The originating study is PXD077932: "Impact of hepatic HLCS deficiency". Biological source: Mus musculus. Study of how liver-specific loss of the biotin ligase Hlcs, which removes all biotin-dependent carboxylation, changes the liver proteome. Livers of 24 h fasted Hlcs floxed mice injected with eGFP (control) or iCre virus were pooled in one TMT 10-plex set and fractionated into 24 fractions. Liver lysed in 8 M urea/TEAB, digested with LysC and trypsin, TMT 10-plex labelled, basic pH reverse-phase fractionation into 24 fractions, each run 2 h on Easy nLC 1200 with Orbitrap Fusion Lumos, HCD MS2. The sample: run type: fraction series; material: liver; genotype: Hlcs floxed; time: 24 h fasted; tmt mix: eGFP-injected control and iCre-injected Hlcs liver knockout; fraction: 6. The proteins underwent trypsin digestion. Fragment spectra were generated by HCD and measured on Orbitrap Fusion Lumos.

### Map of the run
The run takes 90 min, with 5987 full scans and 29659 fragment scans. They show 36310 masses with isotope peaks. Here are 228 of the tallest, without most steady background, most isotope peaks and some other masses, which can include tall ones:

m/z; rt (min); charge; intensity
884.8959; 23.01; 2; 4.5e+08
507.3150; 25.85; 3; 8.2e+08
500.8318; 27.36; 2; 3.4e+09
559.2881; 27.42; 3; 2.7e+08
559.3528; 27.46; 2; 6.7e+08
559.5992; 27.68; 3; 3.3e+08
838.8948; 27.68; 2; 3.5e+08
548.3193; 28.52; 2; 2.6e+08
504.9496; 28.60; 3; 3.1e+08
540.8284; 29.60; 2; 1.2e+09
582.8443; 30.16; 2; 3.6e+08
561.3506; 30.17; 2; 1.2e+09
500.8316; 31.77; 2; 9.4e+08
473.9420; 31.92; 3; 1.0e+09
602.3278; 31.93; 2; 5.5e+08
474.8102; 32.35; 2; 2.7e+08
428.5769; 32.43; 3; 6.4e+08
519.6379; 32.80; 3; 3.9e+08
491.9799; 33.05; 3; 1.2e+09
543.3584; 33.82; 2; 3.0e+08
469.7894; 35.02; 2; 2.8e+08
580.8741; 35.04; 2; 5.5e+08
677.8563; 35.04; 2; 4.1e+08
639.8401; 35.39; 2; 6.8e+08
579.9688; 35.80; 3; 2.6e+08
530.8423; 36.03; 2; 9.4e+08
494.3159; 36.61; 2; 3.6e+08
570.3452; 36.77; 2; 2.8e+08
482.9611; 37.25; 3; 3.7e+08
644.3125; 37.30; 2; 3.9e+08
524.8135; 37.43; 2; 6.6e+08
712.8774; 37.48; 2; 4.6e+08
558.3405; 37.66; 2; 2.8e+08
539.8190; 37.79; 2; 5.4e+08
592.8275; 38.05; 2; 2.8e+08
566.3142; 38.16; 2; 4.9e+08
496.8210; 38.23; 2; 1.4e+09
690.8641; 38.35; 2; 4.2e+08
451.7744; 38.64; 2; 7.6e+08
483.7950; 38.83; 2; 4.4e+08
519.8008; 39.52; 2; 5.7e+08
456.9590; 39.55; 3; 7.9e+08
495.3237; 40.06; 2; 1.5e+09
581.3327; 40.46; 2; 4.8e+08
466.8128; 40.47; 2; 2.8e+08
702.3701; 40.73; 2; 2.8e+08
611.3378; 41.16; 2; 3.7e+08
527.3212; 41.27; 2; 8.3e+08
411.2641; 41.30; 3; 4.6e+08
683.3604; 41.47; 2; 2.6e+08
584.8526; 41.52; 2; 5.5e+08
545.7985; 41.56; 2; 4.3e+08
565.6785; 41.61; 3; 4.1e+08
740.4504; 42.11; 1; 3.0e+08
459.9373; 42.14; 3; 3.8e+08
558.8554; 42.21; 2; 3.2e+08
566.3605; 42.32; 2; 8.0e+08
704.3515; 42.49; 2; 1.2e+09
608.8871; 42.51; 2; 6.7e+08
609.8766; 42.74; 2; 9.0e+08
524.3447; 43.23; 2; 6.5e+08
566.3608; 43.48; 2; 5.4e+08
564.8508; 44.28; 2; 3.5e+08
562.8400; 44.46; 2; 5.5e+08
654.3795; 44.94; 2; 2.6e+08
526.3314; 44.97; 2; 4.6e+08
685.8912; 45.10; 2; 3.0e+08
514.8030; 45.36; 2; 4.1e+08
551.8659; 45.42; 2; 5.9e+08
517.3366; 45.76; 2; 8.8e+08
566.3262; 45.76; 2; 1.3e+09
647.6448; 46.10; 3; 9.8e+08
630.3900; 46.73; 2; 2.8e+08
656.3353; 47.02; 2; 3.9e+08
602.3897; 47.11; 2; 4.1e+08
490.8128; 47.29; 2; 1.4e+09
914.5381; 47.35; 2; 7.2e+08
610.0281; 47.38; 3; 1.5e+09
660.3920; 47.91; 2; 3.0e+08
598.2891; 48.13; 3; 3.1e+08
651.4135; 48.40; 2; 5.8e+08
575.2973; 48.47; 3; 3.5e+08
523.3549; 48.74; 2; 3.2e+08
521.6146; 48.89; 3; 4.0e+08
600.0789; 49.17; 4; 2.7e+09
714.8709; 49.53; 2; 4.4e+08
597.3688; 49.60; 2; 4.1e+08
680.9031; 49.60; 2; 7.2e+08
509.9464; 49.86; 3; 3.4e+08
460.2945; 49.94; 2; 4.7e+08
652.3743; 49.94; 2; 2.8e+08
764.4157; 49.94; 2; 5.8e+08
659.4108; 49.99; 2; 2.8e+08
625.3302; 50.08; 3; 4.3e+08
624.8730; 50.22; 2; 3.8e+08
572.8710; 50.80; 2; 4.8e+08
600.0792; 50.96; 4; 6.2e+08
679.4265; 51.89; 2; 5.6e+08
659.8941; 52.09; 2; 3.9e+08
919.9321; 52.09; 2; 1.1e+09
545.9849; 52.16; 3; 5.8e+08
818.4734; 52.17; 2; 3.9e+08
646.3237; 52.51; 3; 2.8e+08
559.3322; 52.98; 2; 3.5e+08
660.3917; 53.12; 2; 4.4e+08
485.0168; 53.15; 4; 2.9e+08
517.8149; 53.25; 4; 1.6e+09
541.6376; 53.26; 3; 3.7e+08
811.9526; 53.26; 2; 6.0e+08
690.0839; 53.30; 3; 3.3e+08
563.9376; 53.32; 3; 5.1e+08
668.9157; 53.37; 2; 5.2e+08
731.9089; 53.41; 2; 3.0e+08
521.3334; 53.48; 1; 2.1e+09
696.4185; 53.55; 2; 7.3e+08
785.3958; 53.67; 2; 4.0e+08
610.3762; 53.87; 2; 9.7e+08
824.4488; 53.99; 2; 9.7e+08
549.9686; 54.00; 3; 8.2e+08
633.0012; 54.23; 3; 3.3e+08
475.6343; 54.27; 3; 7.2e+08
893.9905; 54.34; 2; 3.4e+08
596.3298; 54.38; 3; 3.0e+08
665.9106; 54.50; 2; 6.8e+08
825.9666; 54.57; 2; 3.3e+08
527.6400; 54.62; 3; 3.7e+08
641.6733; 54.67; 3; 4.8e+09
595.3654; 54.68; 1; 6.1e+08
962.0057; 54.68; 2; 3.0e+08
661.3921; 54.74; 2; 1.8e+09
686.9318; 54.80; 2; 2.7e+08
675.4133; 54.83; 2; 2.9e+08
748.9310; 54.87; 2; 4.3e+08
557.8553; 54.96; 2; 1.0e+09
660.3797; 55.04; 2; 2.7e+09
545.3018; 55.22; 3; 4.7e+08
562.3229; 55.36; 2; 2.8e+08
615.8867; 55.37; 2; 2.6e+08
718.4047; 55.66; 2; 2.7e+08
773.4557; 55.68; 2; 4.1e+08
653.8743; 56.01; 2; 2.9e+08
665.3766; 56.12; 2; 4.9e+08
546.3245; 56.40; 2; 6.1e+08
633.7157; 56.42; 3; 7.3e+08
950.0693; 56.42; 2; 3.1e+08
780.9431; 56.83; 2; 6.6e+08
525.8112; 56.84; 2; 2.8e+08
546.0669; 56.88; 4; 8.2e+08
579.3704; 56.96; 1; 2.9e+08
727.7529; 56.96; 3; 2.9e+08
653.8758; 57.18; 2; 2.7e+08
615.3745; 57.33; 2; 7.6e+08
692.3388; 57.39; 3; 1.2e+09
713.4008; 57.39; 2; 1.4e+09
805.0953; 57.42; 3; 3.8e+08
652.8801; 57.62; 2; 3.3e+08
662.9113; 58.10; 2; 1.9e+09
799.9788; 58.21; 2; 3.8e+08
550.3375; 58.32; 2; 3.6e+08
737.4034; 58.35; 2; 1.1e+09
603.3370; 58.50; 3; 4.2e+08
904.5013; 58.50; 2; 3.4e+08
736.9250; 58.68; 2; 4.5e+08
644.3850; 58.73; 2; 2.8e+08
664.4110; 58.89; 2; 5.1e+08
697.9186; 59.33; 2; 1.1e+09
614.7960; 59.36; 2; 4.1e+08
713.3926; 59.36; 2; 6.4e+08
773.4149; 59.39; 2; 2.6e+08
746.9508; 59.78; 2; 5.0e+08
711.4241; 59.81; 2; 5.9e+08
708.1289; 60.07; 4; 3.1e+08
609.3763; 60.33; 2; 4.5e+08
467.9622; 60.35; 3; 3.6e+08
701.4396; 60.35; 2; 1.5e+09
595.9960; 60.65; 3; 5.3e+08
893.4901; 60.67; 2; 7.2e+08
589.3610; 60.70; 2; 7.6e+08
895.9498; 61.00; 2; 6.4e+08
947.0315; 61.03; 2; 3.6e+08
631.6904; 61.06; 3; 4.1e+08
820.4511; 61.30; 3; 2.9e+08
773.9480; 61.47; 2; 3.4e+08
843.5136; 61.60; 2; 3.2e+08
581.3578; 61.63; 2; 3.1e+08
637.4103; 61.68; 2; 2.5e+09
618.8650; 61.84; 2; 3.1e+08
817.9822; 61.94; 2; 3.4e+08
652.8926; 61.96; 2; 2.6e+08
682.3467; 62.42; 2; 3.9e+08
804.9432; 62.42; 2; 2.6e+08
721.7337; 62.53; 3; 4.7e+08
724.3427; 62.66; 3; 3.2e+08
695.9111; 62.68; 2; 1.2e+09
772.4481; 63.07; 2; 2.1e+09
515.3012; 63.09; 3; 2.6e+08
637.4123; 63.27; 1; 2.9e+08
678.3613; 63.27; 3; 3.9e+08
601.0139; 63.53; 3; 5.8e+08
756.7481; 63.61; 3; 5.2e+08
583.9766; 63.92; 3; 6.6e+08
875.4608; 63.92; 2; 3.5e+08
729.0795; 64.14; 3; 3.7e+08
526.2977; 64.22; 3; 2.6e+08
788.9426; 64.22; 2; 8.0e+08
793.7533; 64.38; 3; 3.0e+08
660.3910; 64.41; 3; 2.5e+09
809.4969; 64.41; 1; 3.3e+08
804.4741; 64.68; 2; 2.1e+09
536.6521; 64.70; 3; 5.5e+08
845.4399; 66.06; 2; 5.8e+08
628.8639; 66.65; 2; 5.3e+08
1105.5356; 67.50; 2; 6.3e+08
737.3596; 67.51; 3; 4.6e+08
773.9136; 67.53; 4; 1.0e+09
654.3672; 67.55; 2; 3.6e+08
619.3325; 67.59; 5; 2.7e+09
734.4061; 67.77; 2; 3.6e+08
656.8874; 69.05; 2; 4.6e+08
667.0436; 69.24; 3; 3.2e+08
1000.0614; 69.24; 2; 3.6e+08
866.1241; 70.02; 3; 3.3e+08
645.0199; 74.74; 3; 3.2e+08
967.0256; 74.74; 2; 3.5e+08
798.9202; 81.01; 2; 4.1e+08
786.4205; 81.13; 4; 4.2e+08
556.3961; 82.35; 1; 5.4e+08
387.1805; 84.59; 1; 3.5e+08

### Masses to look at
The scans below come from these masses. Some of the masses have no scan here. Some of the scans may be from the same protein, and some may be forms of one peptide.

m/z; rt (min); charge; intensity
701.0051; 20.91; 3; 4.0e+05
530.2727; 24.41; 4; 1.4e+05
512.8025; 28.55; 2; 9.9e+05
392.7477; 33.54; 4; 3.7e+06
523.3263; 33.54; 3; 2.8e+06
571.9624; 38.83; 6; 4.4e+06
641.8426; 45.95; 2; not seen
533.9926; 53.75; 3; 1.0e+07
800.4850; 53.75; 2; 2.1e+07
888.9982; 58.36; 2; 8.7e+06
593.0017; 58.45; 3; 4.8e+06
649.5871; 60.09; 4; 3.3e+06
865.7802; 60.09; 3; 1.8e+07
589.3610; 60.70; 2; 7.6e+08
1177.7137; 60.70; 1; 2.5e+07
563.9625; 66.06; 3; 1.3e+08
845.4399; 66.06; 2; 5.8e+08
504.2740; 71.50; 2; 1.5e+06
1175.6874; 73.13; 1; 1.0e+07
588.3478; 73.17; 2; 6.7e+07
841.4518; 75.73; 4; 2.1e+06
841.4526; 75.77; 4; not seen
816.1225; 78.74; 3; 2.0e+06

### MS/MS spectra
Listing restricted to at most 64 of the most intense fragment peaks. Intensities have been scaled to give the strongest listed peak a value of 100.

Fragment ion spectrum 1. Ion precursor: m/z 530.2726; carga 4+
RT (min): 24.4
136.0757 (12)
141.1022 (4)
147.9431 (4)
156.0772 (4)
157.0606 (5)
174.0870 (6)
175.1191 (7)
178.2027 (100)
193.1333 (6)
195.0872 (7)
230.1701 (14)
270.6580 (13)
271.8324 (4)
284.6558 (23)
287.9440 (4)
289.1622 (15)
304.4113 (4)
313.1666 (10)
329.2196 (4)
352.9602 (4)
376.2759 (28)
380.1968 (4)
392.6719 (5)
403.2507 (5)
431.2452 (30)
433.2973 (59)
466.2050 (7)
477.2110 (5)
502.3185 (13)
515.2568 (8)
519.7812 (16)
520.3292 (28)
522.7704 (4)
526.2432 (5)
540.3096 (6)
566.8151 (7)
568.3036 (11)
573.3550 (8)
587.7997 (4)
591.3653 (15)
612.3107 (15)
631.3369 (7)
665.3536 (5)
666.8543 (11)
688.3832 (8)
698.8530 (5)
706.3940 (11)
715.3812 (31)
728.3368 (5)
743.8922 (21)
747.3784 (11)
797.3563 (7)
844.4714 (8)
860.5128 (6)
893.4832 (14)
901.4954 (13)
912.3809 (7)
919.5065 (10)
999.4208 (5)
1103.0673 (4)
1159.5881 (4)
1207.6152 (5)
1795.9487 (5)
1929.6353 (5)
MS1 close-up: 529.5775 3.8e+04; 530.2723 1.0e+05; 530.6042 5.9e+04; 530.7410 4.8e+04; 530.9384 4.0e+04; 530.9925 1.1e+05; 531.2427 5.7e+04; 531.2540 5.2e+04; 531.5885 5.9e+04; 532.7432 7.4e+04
Fragment assignments:
175.1191: y(1) +R
289.1622: y(2) +N
515.2568: y(4) +PE
612.3107: y(5) +P
893.4832: y(8) +PAL
698.8530: y(12)++
747.3784: y(13)++ +P
431.2452: b(2) +(+229.16)-SN
568.3036: b(3) +H
284.6558: b(3)++
313.1666: b(4)++ +G
666.8543: y(12)-CH4SO++
715.3812: y(13)-CH4SO++
526.2432: b(8)-H2O++
403.2507: a(2)
540.3096: a(3)
230.1701: tag ion
Likeliest peptide: (+229.16)-SNHGPAEM(+15.99)RPALPPENR
Estimated confidence: 95%
From: Ephexin-1 (Ngef, Q8CHT1)

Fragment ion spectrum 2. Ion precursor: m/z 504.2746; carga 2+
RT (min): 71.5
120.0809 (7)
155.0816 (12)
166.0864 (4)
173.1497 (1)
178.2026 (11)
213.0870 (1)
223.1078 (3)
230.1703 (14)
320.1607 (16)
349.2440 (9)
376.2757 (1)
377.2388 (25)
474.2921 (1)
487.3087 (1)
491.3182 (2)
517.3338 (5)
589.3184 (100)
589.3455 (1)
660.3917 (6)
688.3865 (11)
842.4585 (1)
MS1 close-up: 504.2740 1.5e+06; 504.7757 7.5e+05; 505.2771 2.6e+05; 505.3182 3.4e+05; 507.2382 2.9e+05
Fragment assignments:
166.0864: y(1) +F
223.1078: y(2) +G
320.1607: y(3) +P
377.2388: b(1) +(+229.16)-F
474.2921: b(2) +P
589.3184: b(3) +D
688.3865: b(4) +V
842.4585: b(6) +PG
349.2440: a(1)
660.3917: a(4)
155.0816: int PG
213.0870: int PD
120.0809: immonium F
230.1703: tag ion
Likeliest peptide: (+229.16)-FPDVPGF
Estimated confidence: 99%
From: Arginase-1 (Arg1, Q61176)

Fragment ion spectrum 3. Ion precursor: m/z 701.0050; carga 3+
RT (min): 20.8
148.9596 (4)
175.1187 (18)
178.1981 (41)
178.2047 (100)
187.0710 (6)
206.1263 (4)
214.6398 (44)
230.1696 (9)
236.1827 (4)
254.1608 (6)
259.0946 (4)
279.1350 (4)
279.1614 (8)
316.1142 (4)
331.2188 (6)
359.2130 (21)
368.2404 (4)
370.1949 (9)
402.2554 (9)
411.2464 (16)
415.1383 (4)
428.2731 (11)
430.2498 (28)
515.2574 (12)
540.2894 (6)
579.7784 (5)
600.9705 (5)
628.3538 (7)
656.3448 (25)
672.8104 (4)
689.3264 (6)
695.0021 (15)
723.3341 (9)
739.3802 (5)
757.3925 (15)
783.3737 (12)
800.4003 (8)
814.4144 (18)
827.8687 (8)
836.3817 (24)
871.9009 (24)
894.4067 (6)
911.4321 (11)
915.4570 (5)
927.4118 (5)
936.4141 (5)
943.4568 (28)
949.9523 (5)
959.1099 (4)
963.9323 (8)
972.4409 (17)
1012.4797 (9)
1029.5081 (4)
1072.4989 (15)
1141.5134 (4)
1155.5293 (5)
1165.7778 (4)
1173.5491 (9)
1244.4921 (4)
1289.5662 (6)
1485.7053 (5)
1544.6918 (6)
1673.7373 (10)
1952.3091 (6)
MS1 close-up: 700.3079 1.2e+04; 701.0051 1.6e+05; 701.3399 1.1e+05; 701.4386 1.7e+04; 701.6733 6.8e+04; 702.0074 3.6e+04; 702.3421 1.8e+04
Fragment assignments:
175.1187: y(1) +R
331.2188: y(2) +R
428.2731: y(3) +P
214.6398: y(3)++
279.1614: y(4)++ +E
800.4003: y(6) +NE
1029.5081: y(8) +TQ
515.2574: y(8)++
579.7784: y(9)++ +E
672.8104: y(11)++ +GE
723.3341: y(12)++ +T
836.3817: y(14)++ +PE
871.9009: y(15)++ +A
359.2130: b(1) +(+229.16)-E
430.2498: b(2) +A
656.3448: b(4) +PE
757.3925: b(5) +T
814.4144: b(6) +G
943.4568: b(7) +E
1072.4989: b(8) +E
1173.5491: b(9) +T
1544.6918: b(12) +QNE
1673.7373: b(13) +E
411.2464: y(3)-NH3
206.1263: y(3)-NH3++
540.2894: y(4)-NH3
783.3737: y(6)-NH3
911.4321: y(7)-NH3
1012.4797: y(8)-NH3
1141.5134: y(9)-NH3
827.8687: y(14)-NH3++
739.3802: b(5)-H2O
1155.5293: b(9)-H2O
402.2554: a(2)
628.3538: a(4)
915.4570: a(7)
695.0021: prec-H2O+++
187.0710: int GE
254.1608: int PR
259.0946: int EE
316.1142: int GEE
230.1696: tag ion
Likeliest peptide: (+229.16)-EAPETGEETQNEEPRR
Estimated confidence: 99%
From: Ephexin-1 (Ngef, Q8CHT1)

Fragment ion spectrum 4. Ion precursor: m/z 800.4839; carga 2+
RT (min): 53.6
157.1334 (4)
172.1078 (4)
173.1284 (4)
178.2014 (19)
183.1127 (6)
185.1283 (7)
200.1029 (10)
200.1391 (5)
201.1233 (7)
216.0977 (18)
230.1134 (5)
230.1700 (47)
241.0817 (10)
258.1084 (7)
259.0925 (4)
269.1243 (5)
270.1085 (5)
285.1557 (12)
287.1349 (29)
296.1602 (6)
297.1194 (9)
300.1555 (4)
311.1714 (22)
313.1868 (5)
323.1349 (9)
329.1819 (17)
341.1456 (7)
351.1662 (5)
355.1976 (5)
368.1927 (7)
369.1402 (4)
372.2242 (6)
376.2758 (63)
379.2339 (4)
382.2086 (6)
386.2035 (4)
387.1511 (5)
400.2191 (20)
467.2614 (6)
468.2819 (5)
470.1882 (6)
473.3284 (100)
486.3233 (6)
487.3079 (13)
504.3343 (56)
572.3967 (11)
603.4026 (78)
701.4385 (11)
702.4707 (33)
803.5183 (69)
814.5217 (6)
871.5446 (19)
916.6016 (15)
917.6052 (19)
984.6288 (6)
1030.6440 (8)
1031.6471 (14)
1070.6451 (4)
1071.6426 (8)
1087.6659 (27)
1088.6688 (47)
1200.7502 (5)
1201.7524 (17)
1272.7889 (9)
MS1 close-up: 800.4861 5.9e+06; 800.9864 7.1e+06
Fragment assignments:
376.2758: y(1) +K(+229.16)
504.3343: y(2) +Q
603.4026: y(3) +V
702.4707: y(4) +V
803.5183: y(5) +T
916.6016: y(6) +I
1030.6440: y(7) +N
1087.6659: y(8) +G
1200.7502: y(9) +L
201.1233: b(2) +LS
329.1819: b(3) +Q
400.2191: b(4) +A
486.3233: y(2)-H2O
487.3079: y(2)-NH3
1070.6451: y(8)-NH3
183.1127: b(2)-H2O
311.1714: b(3)-H2O
382.2086: b(4)-H2O
173.1284: a(2)
372.2242: a(4)
157.1334: int AL-CO
172.1078: int QA-CO
185.1283: int AL
200.1029: int QA
216.0977: int SQ
269.1243: int SQA-H2O
285.1557: int LGN
287.1349: int SQA
313.1868: int QAL
386.2035: int GNIT
230.1700: tag ion
Likeliest peptide: LSQALGNITVVQK(+229.16)
Estimated confidence: 99%
From: ATP-dependent (S)-NAD(P)H-hydrate dehydratase (Naxd, Q9CZ42)

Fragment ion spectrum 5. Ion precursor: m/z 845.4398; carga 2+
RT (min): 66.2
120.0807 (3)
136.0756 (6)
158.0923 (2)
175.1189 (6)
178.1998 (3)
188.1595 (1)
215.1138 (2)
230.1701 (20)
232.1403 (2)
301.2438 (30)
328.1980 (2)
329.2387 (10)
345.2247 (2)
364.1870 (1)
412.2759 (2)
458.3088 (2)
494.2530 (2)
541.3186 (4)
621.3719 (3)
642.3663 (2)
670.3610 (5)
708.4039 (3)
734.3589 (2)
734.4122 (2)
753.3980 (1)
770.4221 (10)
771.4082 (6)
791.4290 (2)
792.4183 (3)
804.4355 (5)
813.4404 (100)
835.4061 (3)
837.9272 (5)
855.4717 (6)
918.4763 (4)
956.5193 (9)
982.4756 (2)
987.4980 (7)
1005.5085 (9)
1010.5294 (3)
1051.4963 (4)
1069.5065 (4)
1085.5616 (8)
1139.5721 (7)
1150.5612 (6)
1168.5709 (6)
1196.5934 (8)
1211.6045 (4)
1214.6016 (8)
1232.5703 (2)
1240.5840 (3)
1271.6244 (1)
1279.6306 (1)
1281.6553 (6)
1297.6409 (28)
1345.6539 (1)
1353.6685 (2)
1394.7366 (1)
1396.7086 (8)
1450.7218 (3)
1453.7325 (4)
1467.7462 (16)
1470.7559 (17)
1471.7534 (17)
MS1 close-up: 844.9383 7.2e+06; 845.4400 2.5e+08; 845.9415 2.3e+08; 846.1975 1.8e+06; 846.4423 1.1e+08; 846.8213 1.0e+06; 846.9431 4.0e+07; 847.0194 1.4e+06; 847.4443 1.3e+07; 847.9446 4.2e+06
Fragment assignments:
175.1189: y(1) +R
232.1403: y(2) +G
345.2247: y(3) +L
458.3088: y(4) +L
621.3719: y(5) +Y
708.4039: y(6) +S
855.4717: y(7) +F
956.5193: y(8) +T
1085.5616: y(9) +E
1214.6016: y(10) +E
329.2387: b(1) +(+229.16)-V
734.3589: b(4) +M(+15.99)EE
835.4061: b(5) +T
982.4756: b(6) +F
1069.5065: b(7) +S
1232.5703: b(8) +Y
1345.6539: b(9) +L
158.0923: y(1)-NH3
215.1138: y(2)-NH3
328.1980: y(3)-NH3
1196.5934: y(10)-H2O
1297.6409: y(11)-CH4SO
412.2759: b(2)-CH4SO
541.3186: b(3)-CH4SO
670.3610: b(4)-CH4SO
771.4082: b(5)-CH4SO
918.4763: b(6)-CH4SO
1005.5085: b(7)-CH4SO
1051.4963: b(7)-H2O
1168.5709: b(8)-CH4SO
1281.6553: b(9)-CH4SO
1394.7366: b(10)-CH4SO
301.2438: a(1)
813.4404: prec-CH4SO++
364.1870: int SYL
120.0807: immonium F
136.0756: immonium Y
230.1701: tag ion
Likeliest peptide: (+229.16)-VM(+15.99)EETFSYLLGR
Estimated confidence: 99%
From: Arginase-1 (Arg1, Q61176)

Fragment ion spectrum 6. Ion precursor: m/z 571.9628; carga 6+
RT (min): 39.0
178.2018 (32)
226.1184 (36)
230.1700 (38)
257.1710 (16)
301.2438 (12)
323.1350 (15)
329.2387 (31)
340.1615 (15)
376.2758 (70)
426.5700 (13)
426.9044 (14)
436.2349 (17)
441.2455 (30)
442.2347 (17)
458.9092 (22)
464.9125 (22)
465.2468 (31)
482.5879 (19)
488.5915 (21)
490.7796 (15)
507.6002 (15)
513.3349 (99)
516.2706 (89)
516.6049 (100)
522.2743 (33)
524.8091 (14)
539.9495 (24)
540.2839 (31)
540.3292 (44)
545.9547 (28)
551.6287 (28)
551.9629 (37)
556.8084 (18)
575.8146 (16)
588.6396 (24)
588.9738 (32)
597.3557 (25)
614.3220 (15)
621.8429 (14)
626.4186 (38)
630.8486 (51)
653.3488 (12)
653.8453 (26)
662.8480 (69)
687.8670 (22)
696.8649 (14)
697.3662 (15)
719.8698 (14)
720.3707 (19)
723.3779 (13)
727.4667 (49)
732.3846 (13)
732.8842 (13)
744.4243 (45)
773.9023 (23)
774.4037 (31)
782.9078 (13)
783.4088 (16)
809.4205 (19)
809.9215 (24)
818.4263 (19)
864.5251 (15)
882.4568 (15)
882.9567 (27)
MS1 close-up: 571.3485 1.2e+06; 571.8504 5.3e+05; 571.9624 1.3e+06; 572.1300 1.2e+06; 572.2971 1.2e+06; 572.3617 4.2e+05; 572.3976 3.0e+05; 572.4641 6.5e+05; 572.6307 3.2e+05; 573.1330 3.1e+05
Fragment assignments:
376.2758: y(1) +K(+229.16)
513.3349: y(2) +H
257.1710: y(2)++
626.4186: y(3) +I
727.4667: y(4) +T
864.5251: y(5) +H
556.8084: y(7)++ +M(+15.99)T
614.3220: y(8)++ +D
662.8480: y(9)++ +P
442.2347: y(9)+++
719.8698: y(10)++ +N
329.2387: b(1) +(+229.16)-V
597.3557: b(4) +PGN
744.4243: b(5) +F
441.2455: b(6)++ +H
490.7796: b(7)++ +V
653.3488: b(10)++ +STH
696.8649: b(11)++ +S
464.9125: b(11)+++
732.3846: b(12)++ +A
488.5915: b(12)+++
782.9078: b(13)++ +T
522.2743: b(13)+++
818.4263: b(14)++ +A
545.9547: b(14)+++
882.4568: b(15)++ +Q
588.6396: b(15)+++
524.8091: y(7)-CH4SO++
630.8486: y(9)-CH4SO++
653.8453: y(9)-H2O++
687.8670: y(10)-CH4SO++
575.8146: b(9)-H2O++
723.3779: b(12)-H2O++
773.9023: b(13)-H2O++
809.4205: b(14)-H2O++
301.2438: a(1)
226.1184: int QP
340.1615: int PQN
230.1700: tag ion
465.2468: b(11)+++ iso1
588.9738: b(15)+++ iso1
697.3662: b(11)++ iso1
720.3707: y(10)++ iso1
732.8842: b(12)++ iso1
774.4037: b(13)-H2O++ iso1
783.4088: b(13)++ iso1
809.9215: b(14)-H2O++ iso1
882.9567: b(15)++ iso1
Likeliest peptide: (+229.16)-VPGNFHVSTHSATAQPQNPDM(+15.99)THTIHK(+229.16)
Estimated confidence: 99%
From: Endoplasmic reticulum-Golgi intermediate compartment protein 1 (Ergic1, Q9DC16)

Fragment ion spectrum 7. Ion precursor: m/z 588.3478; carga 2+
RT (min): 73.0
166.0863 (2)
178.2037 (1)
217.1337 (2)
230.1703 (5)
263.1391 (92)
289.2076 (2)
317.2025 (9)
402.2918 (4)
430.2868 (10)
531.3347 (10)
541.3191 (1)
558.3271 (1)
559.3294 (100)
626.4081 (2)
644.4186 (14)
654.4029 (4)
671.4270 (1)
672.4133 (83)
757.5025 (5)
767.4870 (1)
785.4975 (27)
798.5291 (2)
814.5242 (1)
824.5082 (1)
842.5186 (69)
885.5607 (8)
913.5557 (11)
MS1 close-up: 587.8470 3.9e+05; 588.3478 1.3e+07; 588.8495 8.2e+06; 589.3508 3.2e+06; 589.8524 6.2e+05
Fragment assignments:
166.0863: y(1) +F
263.1391: y(2) +P
317.2025: b(1) +(+229.16)-S
430.2868: b(2) +L
559.3294: b(3) +E
672.4133: b(4) +I
785.4975: b(5) +I
842.5186: b(6) +G
913.5557: b(7) +A
541.3191: b(3)-H2O
654.4029: b(4)-H2O
767.4870: b(5)-H2O
824.5082: b(6)-H2O
289.2076: a(1)
402.2918: a(2)
531.3347: a(3)
644.4186: a(4)
757.5025: a(5)
814.5242: a(6)
885.5607: a(7)
230.1703: tag ion
Likeliest peptide: (+229.16)-SLEIIGAPF
Estimated confidence: 99%
From: Arginase-1 (Arg1, Q61176)

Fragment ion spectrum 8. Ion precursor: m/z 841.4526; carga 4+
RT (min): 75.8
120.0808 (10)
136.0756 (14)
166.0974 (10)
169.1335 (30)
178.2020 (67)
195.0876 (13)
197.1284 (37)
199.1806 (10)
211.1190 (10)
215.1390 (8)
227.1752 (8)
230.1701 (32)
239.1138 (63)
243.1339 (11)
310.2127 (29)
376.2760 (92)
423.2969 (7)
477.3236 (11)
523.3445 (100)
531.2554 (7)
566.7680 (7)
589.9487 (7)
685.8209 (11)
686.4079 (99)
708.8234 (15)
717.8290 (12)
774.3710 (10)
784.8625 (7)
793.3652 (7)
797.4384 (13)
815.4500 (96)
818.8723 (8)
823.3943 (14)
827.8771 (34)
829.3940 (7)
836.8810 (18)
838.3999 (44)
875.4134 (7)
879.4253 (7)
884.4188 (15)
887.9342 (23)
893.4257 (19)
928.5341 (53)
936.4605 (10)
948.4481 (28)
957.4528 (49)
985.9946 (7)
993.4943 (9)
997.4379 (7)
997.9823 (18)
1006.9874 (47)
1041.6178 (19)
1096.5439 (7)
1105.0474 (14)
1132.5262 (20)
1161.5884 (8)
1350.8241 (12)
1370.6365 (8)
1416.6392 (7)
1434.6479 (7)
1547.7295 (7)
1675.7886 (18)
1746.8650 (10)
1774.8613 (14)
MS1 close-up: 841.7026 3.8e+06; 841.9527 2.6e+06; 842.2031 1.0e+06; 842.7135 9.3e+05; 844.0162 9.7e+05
Fragment assignments:
376.2760: y(1) +K(+229.16)
523.3445: y(2) +F
686.4079: y(3) +Y
815.4500: y(4) +E
928.5341: y(5) +L
1041.6178: y(6) +L
1350.8241: y(9) +PVL
239.1138: b(2) +HT
531.2554: b(9)++
1370.6365: b(12) +PPD
685.8209: b(12)++
793.3652: b(14)++ +QS
836.8810: b(15)++ +S
893.4257: b(16)++ +I
957.4528: b(17)++ +Q
1006.9874: b(18)++ +V
1105.0474: b(20)++ +PV
1161.5884: b(21)++ +L
797.4384: y(4)-H2O
827.8771: b(15)-H2O++
884.4188: b(16)-H2O++
948.4481: b(17)-H2O++
997.9823: b(18)-H2O++
1096.5439: b(20)-NH3++
211.1190: a(2)
169.1335: int VP-CO
197.1284: int VP
199.1806: int LL-CO
215.1390: int LE-CO
227.1752: int LL
243.1339: int LE
310.2127: int PVL
423.2969: int PVLL
120.0808: immonium F
136.0756: immonium Y
230.1701: tag ion
Likeliest peptide: HTPPDVEREPPDQSSIQVPVLLLEYFK(+229.16)
Estimated confidence: 99%
From: E3 ubiquitin-protein ligase DTX3L (Dtx3l, Q3UIR3)

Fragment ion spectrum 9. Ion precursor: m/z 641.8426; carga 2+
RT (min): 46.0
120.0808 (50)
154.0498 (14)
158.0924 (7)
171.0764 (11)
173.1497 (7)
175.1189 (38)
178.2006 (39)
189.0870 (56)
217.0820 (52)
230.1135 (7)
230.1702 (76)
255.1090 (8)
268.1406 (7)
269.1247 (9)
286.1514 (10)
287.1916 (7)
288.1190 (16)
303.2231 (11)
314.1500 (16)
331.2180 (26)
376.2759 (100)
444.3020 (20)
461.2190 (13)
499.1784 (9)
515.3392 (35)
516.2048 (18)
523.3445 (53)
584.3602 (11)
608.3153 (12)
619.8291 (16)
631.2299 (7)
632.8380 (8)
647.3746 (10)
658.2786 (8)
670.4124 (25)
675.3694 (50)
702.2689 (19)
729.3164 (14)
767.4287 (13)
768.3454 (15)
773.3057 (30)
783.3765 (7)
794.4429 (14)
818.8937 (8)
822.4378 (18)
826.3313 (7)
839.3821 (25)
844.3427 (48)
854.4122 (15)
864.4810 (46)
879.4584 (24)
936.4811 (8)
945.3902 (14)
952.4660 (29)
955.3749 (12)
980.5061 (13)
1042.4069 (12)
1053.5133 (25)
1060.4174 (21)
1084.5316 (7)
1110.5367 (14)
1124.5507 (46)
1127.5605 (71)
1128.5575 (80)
Fragment assignments:
175.1189: y(1) +R
608.3153: y(5)
768.3454: y(6) +C(+57.02)
839.3821: y(7) +A
952.4660: y(8) +L
331.2180: b(1) +(+229.16)-T
444.3020: b(2) +L
515.3392: b(3) +A
675.3694: b(4) +C(+57.02)
822.4378: b(5) +F
879.4584: b(6) +G
980.5061: b(7) +T
158.0924: y(1)-NH3
286.1514: y(2)-NH3
303.2231: a(1)
647.3746: a(4)
794.4429: a(5)
632.8380: prec-H2O++
120.0808: immonium F
230.1702: tag ion
Likeliest peptide: (+229.16)-TLAC(+57.02)FGTQR
Estimated confidence: 99%
From: Arginase-1 (Arg1, Q61176)

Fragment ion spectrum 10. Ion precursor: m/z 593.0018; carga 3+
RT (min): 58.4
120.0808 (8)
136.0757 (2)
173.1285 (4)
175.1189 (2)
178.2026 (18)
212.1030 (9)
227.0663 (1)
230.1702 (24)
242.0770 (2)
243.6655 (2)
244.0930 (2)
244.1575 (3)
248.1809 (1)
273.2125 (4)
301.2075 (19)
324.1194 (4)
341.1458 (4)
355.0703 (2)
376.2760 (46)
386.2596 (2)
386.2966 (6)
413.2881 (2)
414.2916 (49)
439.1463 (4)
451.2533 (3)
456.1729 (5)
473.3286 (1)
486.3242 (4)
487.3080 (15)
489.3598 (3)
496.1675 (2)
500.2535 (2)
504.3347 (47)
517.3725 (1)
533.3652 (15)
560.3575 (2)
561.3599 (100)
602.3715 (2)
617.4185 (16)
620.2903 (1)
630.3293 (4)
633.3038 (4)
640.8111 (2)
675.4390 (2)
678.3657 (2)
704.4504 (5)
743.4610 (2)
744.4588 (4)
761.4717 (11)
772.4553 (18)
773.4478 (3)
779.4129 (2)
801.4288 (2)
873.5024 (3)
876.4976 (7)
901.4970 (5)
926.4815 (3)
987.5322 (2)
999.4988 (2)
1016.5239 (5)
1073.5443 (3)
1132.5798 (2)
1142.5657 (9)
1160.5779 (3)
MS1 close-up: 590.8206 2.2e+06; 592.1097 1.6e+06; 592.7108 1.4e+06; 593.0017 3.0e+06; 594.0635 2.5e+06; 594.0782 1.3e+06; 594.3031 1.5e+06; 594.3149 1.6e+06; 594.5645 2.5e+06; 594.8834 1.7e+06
Fragment assignments:
376.2760: y(1) +K(+229.16)
504.3347: y(2) +Q
617.4185: y(3) +L
704.4504: y(4) +S
761.4717: y(5) +G
876.4976: y(6) +D
301.2075: b(1) +(+229.16)-A
414.2916: b(2) +L
561.3599: b(3) +F
772.4553: b(5) +PN
901.4970: b(6) +E
1016.5239: b(7) +D
1073.5443: b(8) +G
1160.5779: b(9) +S
486.3242: y(2)-H2O
487.3080: y(2)-NH3
244.1575: y(2)-NH3++
743.4610: y(5)-H2O
987.5322: y(7)-H2O
999.4988: b(7)-NH3
1142.5657: b(9)-H2O
273.2125: a(1)
386.2966: a(2)
533.3652: a(3)
744.4588: a(5)
873.5024: a(6)
1132.5798: a(9)
212.1030: int PN
244.0930: int NE
341.1458: int PNE
456.1729: int PNED
120.0808: immonium F
230.1702: tag ion
Likeliest peptide: (+229.16)-ALFPNEDGSLQK(+229.16)
Estimated confidence: 99%
From: Heme-binding protein 1 (Hebp1, Q9R257)

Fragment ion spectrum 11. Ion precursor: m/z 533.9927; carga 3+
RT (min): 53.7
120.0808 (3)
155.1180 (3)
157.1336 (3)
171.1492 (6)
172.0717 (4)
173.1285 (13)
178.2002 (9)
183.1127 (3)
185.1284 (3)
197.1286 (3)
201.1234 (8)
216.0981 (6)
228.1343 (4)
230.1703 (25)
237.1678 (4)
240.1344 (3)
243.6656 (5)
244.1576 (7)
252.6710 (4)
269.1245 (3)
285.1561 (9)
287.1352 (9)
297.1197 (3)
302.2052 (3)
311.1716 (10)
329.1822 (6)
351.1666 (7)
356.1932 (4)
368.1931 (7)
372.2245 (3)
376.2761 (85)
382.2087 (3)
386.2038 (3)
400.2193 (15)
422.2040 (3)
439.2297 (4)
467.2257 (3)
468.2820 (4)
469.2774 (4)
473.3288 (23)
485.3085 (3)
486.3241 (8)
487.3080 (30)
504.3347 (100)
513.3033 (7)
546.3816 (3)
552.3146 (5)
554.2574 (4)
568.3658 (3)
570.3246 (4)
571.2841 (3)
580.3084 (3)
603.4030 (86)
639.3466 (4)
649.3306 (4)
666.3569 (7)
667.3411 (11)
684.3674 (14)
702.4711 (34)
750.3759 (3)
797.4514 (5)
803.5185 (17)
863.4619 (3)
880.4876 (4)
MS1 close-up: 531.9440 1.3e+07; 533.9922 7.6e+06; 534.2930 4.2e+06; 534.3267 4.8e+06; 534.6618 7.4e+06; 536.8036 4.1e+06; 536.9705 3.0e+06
Same neutral mass as scan 4, in a different charge state and at about the same time. Recurring here: scan 4's b(2), b(3), b(4), y(1), y(2), y(3), y(4) and y(5).
Fragment assignments:
376.2761: y(1) +K(+229.16)
504.3347: y(2) +Q
252.6710: y(2)++
603.4030: y(3) +V
302.2052: y(3)++
702.4711: y(4) +V
803.5185: y(5) +T
201.1234: b(2) +LS
329.1822: b(3) +Q
400.2193: b(4) +A
513.3033: b(5) +L
570.3246: b(6) +G
684.3674: b(7) +N
797.4514: b(8) +I
486.3241: y(2)-H2O
487.3080: y(2)-NH3
244.1576: y(2)-NH3++
183.1127: b(2)-H2O
311.1716: b(3)-H2O
382.2087: b(4)-H2O
552.3146: b(6)-H2O
666.3569: b(7)-H2O
667.3411: b(7)-NH3
880.4876: b(9)-H2O
173.1285: a(2)
372.2245: a(4)
485.3085: a(5)
157.1336: int AL-CO
172.0717: int GN
185.1284: int AL
216.0981: int SQ
228.1343: int NI
269.1245: int SQA-H2O
285.1561: int LGN
287.1352: int SQA
356.1932: int ALGN
386.2038: int GNIT
230.1703: tag ion
Likeliest peptide: LSQALGNITVVQK(+229.16)
Estimated confidence: 99%
From: ATP-dependent (S)-NAD(P)H-hydrate dehydratase (Naxd, Q9CZ42)

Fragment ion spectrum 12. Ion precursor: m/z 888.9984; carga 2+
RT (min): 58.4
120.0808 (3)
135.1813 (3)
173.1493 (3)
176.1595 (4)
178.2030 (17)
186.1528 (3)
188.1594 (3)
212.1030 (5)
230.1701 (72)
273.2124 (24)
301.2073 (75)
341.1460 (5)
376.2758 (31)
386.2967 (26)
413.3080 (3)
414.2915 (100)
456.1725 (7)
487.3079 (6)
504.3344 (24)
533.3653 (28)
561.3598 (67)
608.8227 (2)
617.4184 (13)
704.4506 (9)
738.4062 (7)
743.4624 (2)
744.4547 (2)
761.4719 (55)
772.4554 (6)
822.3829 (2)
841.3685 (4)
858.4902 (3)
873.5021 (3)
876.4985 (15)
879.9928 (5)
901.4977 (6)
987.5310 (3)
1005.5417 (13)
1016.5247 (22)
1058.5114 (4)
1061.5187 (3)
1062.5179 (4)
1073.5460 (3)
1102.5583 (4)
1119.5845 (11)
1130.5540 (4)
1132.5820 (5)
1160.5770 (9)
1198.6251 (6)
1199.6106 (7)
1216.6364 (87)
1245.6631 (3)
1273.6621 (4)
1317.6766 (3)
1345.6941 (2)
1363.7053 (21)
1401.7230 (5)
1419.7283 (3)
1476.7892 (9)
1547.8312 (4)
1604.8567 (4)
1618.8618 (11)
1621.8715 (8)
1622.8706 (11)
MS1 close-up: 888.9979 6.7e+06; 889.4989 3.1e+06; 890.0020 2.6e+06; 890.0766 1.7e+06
Same neutral mass as scan 10, at another charge and at about the same time. Shared peaks include scan 10's b(8), b(9), y(1), y(2), y(3), y(4), y(5) and y(6).
Fragment assignments:
376.2758: y(1) +K(+229.16)
504.3344: y(2) +Q
617.4184: y(3) +L
704.4506: y(4) +S
761.4719: y(5) +G
876.4985: y(6) +D
1005.5417: y(7) +E
1119.5845: y(8) +N
1216.6364: y(9) +P
608.8227: y(9)++
1363.7053: y(10) +F
1476.7892: y(11) +L
301.2073: b(1) +(+229.16)-A
414.2915: b(2) +L
561.3598: b(3) +F
772.4554: b(5) +PN
901.4977: b(6) +E
1016.5247: b(7) +D
1073.5460: b(8) +G
1160.5770: b(9) +S
1273.6621: b(10) +L
1401.7230: b(11) +Q
487.3079: y(2)-NH3
743.4624: y(5)-H2O
858.4902: y(6)-H2O
987.5310: y(7)-H2O
1102.5583: y(8)-NH3
1198.6251: y(9)-H2O
1199.6106: y(9)-NH3
1345.6941: y(10)-H2O
273.2124: a(1)
386.2967: a(2)
533.3653: a(3)
873.5021: a(6)
1132.5820: a(9)
1245.6631: a(10)
879.9928: prec-H2O++
212.1030: int PN
341.1460: int PNE
456.1725: int PNED
120.0808: immonium F
230.1701: tag ion
Likeliest peptide: (+229.16)-ALFPNEDGSLQK(+229.16)
Estimated confidence: 99%
From: Heme-binding protein 1 (Hebp1, Q9R257)

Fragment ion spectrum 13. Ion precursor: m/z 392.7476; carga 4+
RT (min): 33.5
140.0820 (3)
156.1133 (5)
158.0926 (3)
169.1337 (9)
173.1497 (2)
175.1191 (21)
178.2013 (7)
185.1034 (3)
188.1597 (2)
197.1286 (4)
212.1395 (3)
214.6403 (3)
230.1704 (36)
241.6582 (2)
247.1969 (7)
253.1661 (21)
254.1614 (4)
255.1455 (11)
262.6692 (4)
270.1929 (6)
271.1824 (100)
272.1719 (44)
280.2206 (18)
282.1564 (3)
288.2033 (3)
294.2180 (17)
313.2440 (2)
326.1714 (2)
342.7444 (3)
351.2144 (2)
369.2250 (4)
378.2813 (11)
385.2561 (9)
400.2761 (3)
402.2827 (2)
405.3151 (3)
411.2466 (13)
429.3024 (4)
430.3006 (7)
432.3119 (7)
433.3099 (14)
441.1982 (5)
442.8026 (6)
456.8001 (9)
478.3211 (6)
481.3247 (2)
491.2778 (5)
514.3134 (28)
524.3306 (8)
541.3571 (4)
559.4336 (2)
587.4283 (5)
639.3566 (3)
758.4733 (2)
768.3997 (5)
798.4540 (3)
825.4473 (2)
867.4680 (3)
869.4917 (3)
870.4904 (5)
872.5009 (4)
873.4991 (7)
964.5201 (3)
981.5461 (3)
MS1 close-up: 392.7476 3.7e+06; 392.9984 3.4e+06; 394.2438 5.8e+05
Fragment assignments:
175.1191: y(1) +R
272.1719: y(2) +P
214.6403: y(3)++ +R
541.3571: y(4) +L
271.1824: y(4)++
981.5461: y(8)
491.2778: y(8)++
587.4283: b(1) +(+229.16)-K(+229.16)
294.2180: b(1)++
342.7444: b(2)++ +P
456.8001: b(4)++ +VE
514.3134: b(5)++ +D
158.0926: y(1)-NH3
254.1614: y(2)-H2O
255.1455: y(2)-NH3
411.2466: y(3)-NH3
524.3306: y(4)-NH3
262.6692: y(4)-NH3++
639.3566: y(5)-NH3
768.3997: y(6)-NH3
867.4680: y(7)-NH3
964.5201: y(8)-NH3
559.4336: a(1)
169.1337: int PV-CO
197.1286: int PV
270.1929: int LR
326.1714: int PVE
441.1982: int PVED
230.1704: tag ion
Likeliest peptide: (+229.16)-K(+229.16)PVEDLRPR
Estimated confidence: 99%
From: E3 ubiquitin-protein ligase DTX3L (Dtx3l, Q3UIR3)

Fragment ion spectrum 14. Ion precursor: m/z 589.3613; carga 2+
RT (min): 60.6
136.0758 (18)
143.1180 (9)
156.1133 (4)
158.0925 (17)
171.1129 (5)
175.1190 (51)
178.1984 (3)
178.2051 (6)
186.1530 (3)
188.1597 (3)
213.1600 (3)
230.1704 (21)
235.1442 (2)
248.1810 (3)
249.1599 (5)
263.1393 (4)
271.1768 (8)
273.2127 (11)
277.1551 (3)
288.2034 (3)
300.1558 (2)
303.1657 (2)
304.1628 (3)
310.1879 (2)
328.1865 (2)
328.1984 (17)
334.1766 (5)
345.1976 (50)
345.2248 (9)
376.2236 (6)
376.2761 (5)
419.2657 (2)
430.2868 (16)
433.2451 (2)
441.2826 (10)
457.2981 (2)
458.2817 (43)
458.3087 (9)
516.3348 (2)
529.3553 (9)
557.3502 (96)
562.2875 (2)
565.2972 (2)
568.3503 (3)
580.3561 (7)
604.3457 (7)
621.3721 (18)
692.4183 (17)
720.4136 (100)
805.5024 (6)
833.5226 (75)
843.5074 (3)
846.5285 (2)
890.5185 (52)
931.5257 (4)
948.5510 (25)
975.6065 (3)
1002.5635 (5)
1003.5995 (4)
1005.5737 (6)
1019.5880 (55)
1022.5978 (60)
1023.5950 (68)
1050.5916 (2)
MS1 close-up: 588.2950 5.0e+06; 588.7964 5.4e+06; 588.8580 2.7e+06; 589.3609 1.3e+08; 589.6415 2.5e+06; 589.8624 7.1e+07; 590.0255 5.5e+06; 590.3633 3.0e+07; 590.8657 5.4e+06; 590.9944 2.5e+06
Fragment assignments:
175.1190: y(1) +R
288.2034: y(2) +L
345.2248: y(3) +G
458.3087: y(4) +I
621.3721: y(5) +Y
833.5226: y(7) +IV
345.1976: b(1) +(+229.16)-D
458.2817: b(2) +I
557.3502: b(3) +V
720.4136: b(4) +Y
890.5185: b(6) +IG
1003.5995: b(7) +L
158.0925: y(1)-NH3
271.1768: y(2)-NH3
328.1984: y(3)-NH3
441.2826: y(4)-NH3
604.3457: y(5)-NH3
430.2868: a(2)
529.3553: a(3)
692.4183: a(4)
975.6065: a(7)
580.3561: prec-H2O++
143.1180: int IG-CO
171.1129: int IG
213.1600: int IV
235.1442: int VY-CO
249.1599: int YI-CO
263.1393: int VY
277.1551: int YI
334.1766: int YIG
376.2236: int IVY
433.2451: int VYIG
136.0758: immonium Y
230.1704: tag ion
Likeliest peptide: (+229.16)-DIVYIGLR
Estimated confidence: 99%
From: Arginase-1 (Arg1, Q61176)

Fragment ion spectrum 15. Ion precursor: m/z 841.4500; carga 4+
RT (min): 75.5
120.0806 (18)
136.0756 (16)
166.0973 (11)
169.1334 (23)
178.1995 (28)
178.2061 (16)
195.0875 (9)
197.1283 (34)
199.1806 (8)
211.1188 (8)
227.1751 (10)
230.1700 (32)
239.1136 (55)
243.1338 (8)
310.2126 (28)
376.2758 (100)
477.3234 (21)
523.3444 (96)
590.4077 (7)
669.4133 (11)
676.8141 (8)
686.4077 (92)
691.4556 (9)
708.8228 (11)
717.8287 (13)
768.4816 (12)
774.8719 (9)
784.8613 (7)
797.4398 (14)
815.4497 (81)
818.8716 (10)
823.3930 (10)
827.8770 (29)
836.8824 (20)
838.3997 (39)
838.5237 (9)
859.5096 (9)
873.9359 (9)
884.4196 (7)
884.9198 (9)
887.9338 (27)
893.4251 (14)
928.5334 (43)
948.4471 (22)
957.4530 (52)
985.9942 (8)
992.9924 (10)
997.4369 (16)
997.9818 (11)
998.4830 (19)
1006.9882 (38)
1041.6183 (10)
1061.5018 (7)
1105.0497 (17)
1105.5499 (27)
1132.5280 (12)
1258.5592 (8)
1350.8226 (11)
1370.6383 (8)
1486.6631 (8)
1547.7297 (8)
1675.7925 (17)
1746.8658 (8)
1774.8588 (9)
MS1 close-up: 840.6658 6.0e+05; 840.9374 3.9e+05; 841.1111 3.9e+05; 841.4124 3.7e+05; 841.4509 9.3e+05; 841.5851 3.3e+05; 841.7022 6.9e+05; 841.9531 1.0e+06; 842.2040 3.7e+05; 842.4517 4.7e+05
Same precursor as scan 8 and at about the same time. Recurring here: scan 8's b(20)++, y(1), y(2), y(3), y(4), y(5), y(6) and y(9).
Fragment assignments:
376.2758: y(1) +K(+229.16)
523.3444: y(2) +F
686.4077: y(3) +Y
815.4497: y(4) +E
928.5334: y(5) +L
1041.6183: y(6) +L
1350.8226: y(9) +PVL
239.1136: b(2) +HT
1061.5018: b(9)
1370.6383: b(12) +PPD
836.8824: b(15)++ +QSS
893.4251: b(16)++ +I
957.4530: b(17)++ +Q
1006.9882: b(18)++ +V
1105.0497: b(20)++ +PV
797.4398: y(4)-H2O
676.8141: b(12)-H2O++
827.8770: b(15)-H2O++
884.4196: b(16)-H2O++
948.4471: b(17)-H2O++
997.9818: b(18)-H2O++
998.4830: b(18)-NH3++
211.1188: a(2)
169.1334: int VP-CO
197.1283: int VP
199.1806: int LL-CO
227.1751: int LL
243.1338: int LE
310.2126: int PVL
120.0806: immonium F
136.0756: immonium Y
230.1700: tag ion
884.9198: b(16)-H2O++ iso1
1105.5499: b(20)++ iso1
Likeliest peptide: HTPPDVEREPPDQSSIQVPVLLLEYFK(+229.16)
Estimated confidence: 99%
From: E3 ubiquitin-protein ligase DTX3L (Dtx3l, Q3UIR3)

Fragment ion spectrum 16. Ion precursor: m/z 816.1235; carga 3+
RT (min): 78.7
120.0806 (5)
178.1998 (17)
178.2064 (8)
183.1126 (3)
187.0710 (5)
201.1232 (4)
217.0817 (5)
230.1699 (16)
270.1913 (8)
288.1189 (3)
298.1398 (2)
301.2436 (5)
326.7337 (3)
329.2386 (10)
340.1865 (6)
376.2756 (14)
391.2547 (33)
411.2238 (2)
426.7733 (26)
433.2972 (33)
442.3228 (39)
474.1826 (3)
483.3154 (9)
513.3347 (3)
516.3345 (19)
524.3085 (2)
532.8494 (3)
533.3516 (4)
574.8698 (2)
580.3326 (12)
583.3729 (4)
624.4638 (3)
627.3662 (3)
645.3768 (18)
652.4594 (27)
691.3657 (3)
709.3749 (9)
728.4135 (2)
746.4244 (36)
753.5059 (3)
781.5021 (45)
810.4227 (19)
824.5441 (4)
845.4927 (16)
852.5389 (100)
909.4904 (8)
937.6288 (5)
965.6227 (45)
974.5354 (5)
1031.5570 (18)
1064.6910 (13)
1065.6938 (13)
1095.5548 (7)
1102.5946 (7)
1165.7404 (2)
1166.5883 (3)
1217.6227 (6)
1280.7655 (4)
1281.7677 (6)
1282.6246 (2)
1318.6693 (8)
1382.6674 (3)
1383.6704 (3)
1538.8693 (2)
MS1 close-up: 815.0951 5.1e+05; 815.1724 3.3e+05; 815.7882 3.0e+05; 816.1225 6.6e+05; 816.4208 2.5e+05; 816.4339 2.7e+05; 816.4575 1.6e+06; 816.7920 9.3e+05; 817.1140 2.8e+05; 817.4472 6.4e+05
Fragment assignments:
376.2756: y(1) +K(+229.16)
433.2972: y(2) +G
580.3326: y(3) +M(+15.99)
709.3749: y(4) +E
810.4227: y(5) +T
909.4904: y(6) +V
1095.5548: y(8) +GE
1166.5883: y(9) +A
1382.6674: y(11) +TD
329.2386: b(1) +(+229.16)-V
442.3228: b(2) +L
652.4594: b(4) +PL
781.5021: b(5) +E
852.5389: b(6) +A
965.6227: b(7) +L
1064.6910: b(8) +V
1165.7404: b(9) +T
1280.7655: b(10) +D
516.3345: y(3)-CH4SO
645.3768: y(4)-CH4SO
691.3657: y(4)-H2O
746.4244: y(5)-CH4SO
845.4927: y(6)-CH4SO
974.5354: y(7)-CH4SO
1031.5570: y(8)-CH4SO
1102.5946: y(9)-CH4SO
1217.6227: y(10)-CH4SO
1318.6693: y(11)-CH4SO
301.2436: a(1)
624.4638: a(4)
753.5059: a(5)
824.5441: a(6)
937.6288: a(7)
183.1126: int VT-H2O
187.0710: int DA
201.1232: int VT
217.0817: int TD
288.1189: int TDA
340.1865: int PLE
411.2238: int PLEA
524.3085: int PLEAL
230.1699: tag ion
1065.6938: b(8) iso1
1281.7677: b(10) iso1
1383.6704: y(11) iso1
Likeliest peptide: (+229.16)-VLPLEALVTDAGEVTEM(+15.99)GK(+229.16)
Estimated confidence: 99%
From: Stalled ribosome sensor GCN1 (Gcn1, E9PVA8)

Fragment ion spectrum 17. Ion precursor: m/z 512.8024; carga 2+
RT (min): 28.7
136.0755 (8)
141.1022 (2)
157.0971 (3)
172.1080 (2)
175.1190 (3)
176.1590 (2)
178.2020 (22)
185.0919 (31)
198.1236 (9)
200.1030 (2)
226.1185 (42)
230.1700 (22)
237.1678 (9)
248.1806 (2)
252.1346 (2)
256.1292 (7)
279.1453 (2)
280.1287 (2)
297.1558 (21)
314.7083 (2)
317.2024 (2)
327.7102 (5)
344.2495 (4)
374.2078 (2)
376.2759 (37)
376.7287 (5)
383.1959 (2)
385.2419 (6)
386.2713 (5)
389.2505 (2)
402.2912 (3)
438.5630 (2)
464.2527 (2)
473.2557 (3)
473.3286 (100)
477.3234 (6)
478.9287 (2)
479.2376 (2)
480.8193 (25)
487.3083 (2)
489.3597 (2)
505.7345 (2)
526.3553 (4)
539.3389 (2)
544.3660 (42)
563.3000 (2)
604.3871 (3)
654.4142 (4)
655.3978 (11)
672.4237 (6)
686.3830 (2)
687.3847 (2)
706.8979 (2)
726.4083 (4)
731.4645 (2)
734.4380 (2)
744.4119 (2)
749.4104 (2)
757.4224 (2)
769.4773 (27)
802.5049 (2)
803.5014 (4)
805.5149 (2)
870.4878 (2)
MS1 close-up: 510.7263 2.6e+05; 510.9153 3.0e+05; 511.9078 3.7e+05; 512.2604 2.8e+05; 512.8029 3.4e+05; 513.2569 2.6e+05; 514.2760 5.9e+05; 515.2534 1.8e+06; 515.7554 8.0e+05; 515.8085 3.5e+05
Fragment assignments:
376.2759: y(1) +K(+229.16)
473.3286: y(2) +P
544.3660: y(3) +A
672.4237: y(4) +Q
769.4773: y(5) +P
385.2419: y(5)++
185.0919: b(2) +(+42.01)-AA
256.1292: b(3) +A
526.3553: y(3)-H2O
654.4142: y(4)-H2O
655.3978: y(4)-NH3
376.7287: y(5)-NH3++
157.0971: a(2)
172.1080: int QA-CO
198.1236: int PQ-CO
200.1030: int QA
226.1185: int PQ
297.1558: int APQ
230.1700: tag ion
Likeliest peptide: (+42.01)-AAAPQAPK(+229.16)
Estimated confidence: 99%
From: Ribonuclease P protein subunit p38 (Rpp38, Q80UU2)

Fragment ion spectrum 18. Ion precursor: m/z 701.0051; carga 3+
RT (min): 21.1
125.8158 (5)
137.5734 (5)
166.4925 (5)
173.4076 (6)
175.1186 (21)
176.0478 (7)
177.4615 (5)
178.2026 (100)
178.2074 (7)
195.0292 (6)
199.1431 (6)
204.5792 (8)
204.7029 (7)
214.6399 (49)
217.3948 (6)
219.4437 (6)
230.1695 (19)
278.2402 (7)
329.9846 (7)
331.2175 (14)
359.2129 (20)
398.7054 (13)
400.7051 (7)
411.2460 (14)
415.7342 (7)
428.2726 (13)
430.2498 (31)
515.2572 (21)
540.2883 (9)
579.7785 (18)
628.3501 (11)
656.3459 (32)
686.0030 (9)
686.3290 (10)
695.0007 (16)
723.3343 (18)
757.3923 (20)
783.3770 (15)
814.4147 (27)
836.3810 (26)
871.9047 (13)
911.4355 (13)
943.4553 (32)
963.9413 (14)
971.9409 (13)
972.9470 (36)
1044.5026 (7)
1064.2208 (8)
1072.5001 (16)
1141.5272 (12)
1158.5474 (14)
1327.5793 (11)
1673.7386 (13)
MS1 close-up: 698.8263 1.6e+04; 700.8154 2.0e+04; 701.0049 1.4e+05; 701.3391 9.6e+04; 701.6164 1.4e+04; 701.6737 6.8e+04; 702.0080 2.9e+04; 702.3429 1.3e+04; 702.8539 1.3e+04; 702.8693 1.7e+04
Same precursor as scan 3 and at about the same time. Shared peaks include that scan's y(2), y(3), y(3)++, y(8)++, y(9)++, y(12)++, y(14)++ and y(15)++.
Fragment assignments:
175.1186: y(1) +R
331.2175: y(2) +R
428.2726: y(3) +P
214.6399: y(3)++
400.7051: y(6)++ +NEE
515.2572: y(8)++ +TQ
1158.5474: y(9) +E
579.7785: y(9)++
723.3343: y(12)++ +TGE
836.3810: y(14)++ +PE
871.9047: y(15)++ +A
359.2129: b(1) +(+229.16)-E
430.2498: b(2) +A
656.3459: b(4) +PE
757.3923: b(5) +T
814.4147: b(6) +G
943.4553: b(7) +E
1072.5001: b(8) +E
1673.7386: b(13)
963.9413: b(15)++ +PR
411.2460: y(3)-NH3
540.2883: y(4)-NH3
783.3770: y(6)-NH3
911.4355: y(7)-NH3
1141.5272: y(9)-NH3
1327.5793: y(11)-NH3
628.3501: a(4)
1044.5026: a(8)
695.0007: prec-H2O+++
230.1695: tag ion
Likeliest peptide: (+229.16)-EAPETGEETQNEEPRR
Estimated confidence: 99%
From: Ephexin-1 (Ngef, Q8CHT1)

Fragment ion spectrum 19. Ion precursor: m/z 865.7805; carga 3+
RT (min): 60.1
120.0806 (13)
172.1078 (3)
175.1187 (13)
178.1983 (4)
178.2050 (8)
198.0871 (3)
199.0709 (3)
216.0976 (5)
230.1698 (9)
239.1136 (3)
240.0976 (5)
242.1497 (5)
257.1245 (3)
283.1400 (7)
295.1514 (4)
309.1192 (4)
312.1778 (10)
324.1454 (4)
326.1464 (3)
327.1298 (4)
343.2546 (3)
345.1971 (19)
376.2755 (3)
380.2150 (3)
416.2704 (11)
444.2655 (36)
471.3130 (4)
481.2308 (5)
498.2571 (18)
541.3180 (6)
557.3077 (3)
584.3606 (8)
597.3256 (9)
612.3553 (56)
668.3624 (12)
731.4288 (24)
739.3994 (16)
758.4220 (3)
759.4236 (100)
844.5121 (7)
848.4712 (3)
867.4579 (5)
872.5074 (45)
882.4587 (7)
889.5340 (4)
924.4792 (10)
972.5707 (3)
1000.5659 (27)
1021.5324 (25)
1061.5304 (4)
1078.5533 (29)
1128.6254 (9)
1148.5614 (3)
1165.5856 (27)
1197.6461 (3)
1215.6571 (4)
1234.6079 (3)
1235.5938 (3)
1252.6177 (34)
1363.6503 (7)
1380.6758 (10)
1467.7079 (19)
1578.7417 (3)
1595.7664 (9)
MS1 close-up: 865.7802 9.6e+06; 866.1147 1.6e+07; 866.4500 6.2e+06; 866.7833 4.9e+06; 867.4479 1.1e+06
Fragment assignments:
175.1187: y(1) +R
312.1778: y(2) +H
498.2571: y(3) +W
597.3256: y(4) +V
668.3624: y(5) +A
739.3994: y(6) +A
867.4579: y(7) +Q
924.4792: y(8) +G
1021.5324: y(9) +P
1078.5533: y(10) +G
1165.5856: y(11) +S
1252.6177: y(12) +S
1380.6758: y(13) +Q
1467.7079: y(14) +S
1595.7664: y(15) +Q
345.1971: b(1) +(+229.16)-D
444.2655: b(2) +V
541.3180: b(3) +P
612.3553: b(4) +A
759.4236: b(5) +F
872.5074: b(6) +L
1000.5659: b(7) +Q
1128.6254: b(8) +Q
1215.6571: b(9) +S
295.1514: y(2)-NH3
481.2308: y(3)-NH3
1061.5304: y(10)-NH3
1148.5614: y(11)-NH3
1234.6079: y(12)-H2O
1235.5938: y(12)-NH3
1363.6503: y(13)-NH3
1578.7417: y(15)-NH3
1197.6461: b(9)-H2O
416.2704: a(2)
584.3606: a(4)
731.4288: a(5)
844.5121: a(6)
972.5707: a(7)
198.0871: int QS-H2O
216.0976: int QS
242.1497: int LQ
257.1245: int QQ
283.1400: int PGQ
324.1454: int WH
557.3077: int PAFLQ
120.0806: immonium F
230.1698: tag ion
Likeliest peptide: (+229.16)-DVPAFLQQSQSSGPGQAAVWHR
Estimated confidence: 99%
From: 26S proteasome non-ATPase regulatory subunit 13 (Psmd13, Q9WVJ2)

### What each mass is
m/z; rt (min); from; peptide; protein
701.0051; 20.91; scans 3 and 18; (+229.16)-EAPETGEETQNEEPRR; Ngef
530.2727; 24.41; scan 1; (+229.16)-SNHGPAEM(+15.99)RPALPPENR; Ngef
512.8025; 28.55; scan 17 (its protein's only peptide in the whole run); (+42.01)-AAAPQAPK(+229.16); Rpp38 (rests on one peptide)
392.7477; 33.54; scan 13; (+229.16)-K(+229.16)PVEDLRPR; Dtx3l
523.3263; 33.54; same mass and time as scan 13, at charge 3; (+229.16)-K(+229.16)PVEDLRPR; Dtx3l
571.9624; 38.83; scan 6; (+229.16)-VPGNFHVSTHSATAQPQNPDM(+15.99)THTIHK(+229.16); Ergic1
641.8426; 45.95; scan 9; (+229.16)-TLAC(+57.02)FGTQR; Arg1
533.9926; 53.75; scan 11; LSQALGNITVVQK(+229.16); Naxd
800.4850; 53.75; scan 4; LSQALGNITVVQK(+229.16); Naxd
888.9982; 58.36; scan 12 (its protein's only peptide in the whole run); (+229.16)-ALFPNEDGSLQK(+229.16); Hebp1 (rests on one peptide)
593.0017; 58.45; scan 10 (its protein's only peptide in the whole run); (+229.16)-ALFPNEDGSLQK(+229.16); Hebp1 (rests on one peptide)
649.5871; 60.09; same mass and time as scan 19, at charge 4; (+229.16)-DVPAFLQQSQSSGPGQAAVWHR; Psmd13
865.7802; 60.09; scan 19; (+229.16)-DVPAFLQQSQSSGPGQAAVWHR; Psmd13
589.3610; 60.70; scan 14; (+229.16)-DIVYIGLR; Arg1
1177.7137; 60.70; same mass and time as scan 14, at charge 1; (+229.16)-DIVYIGLR; Arg1
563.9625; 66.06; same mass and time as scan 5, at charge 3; (+229.16)-VM(+15.99)EETFSYLLGR; Arg1
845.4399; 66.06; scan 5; (+229.16)-VM(+15.99)EETFSYLLGR; Arg1
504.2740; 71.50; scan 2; (+229.16)-FPDVPGF; Arg1
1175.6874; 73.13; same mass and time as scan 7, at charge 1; (+229.16)-SLEIIGAPF; Arg1
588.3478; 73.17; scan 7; (+229.16)-SLEIIGAPF; Arg1
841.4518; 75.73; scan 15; HTPPDVEREPPDQSSIQVPVLLLEYFK(+229.16); Dtx3l
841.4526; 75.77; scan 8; HTPPDVEREPPDQSSIQVPVLLLEYFK(+229.16); Dtx3l
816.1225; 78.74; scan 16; (+229.16)-VLPLEALVTDAGEVTEM(+15.99)GK(+229.16); Gcn1

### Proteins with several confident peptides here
- Scans 1, 3 and 18: 2 peptides of Ephexin-1 (Ngef, Q8CHT1). These scans cover residues 23-55 of its 710 residues.
- Scans 2, 5, 7, 9 and 14: 5 peptides of Arginase-1 (Arg1, Q61176). These scans cover residues 7-15, 156-162, 173-180, 211-222 and 300-308 of its 323 residues.
- Scans 8, 13 and 15: 2 peptides of E3 ubiquitin-protein ligase DTX3L (Dtx3l, Q3UIR3). These scans cover residues 90-98 and 226-252 of its 748 residues.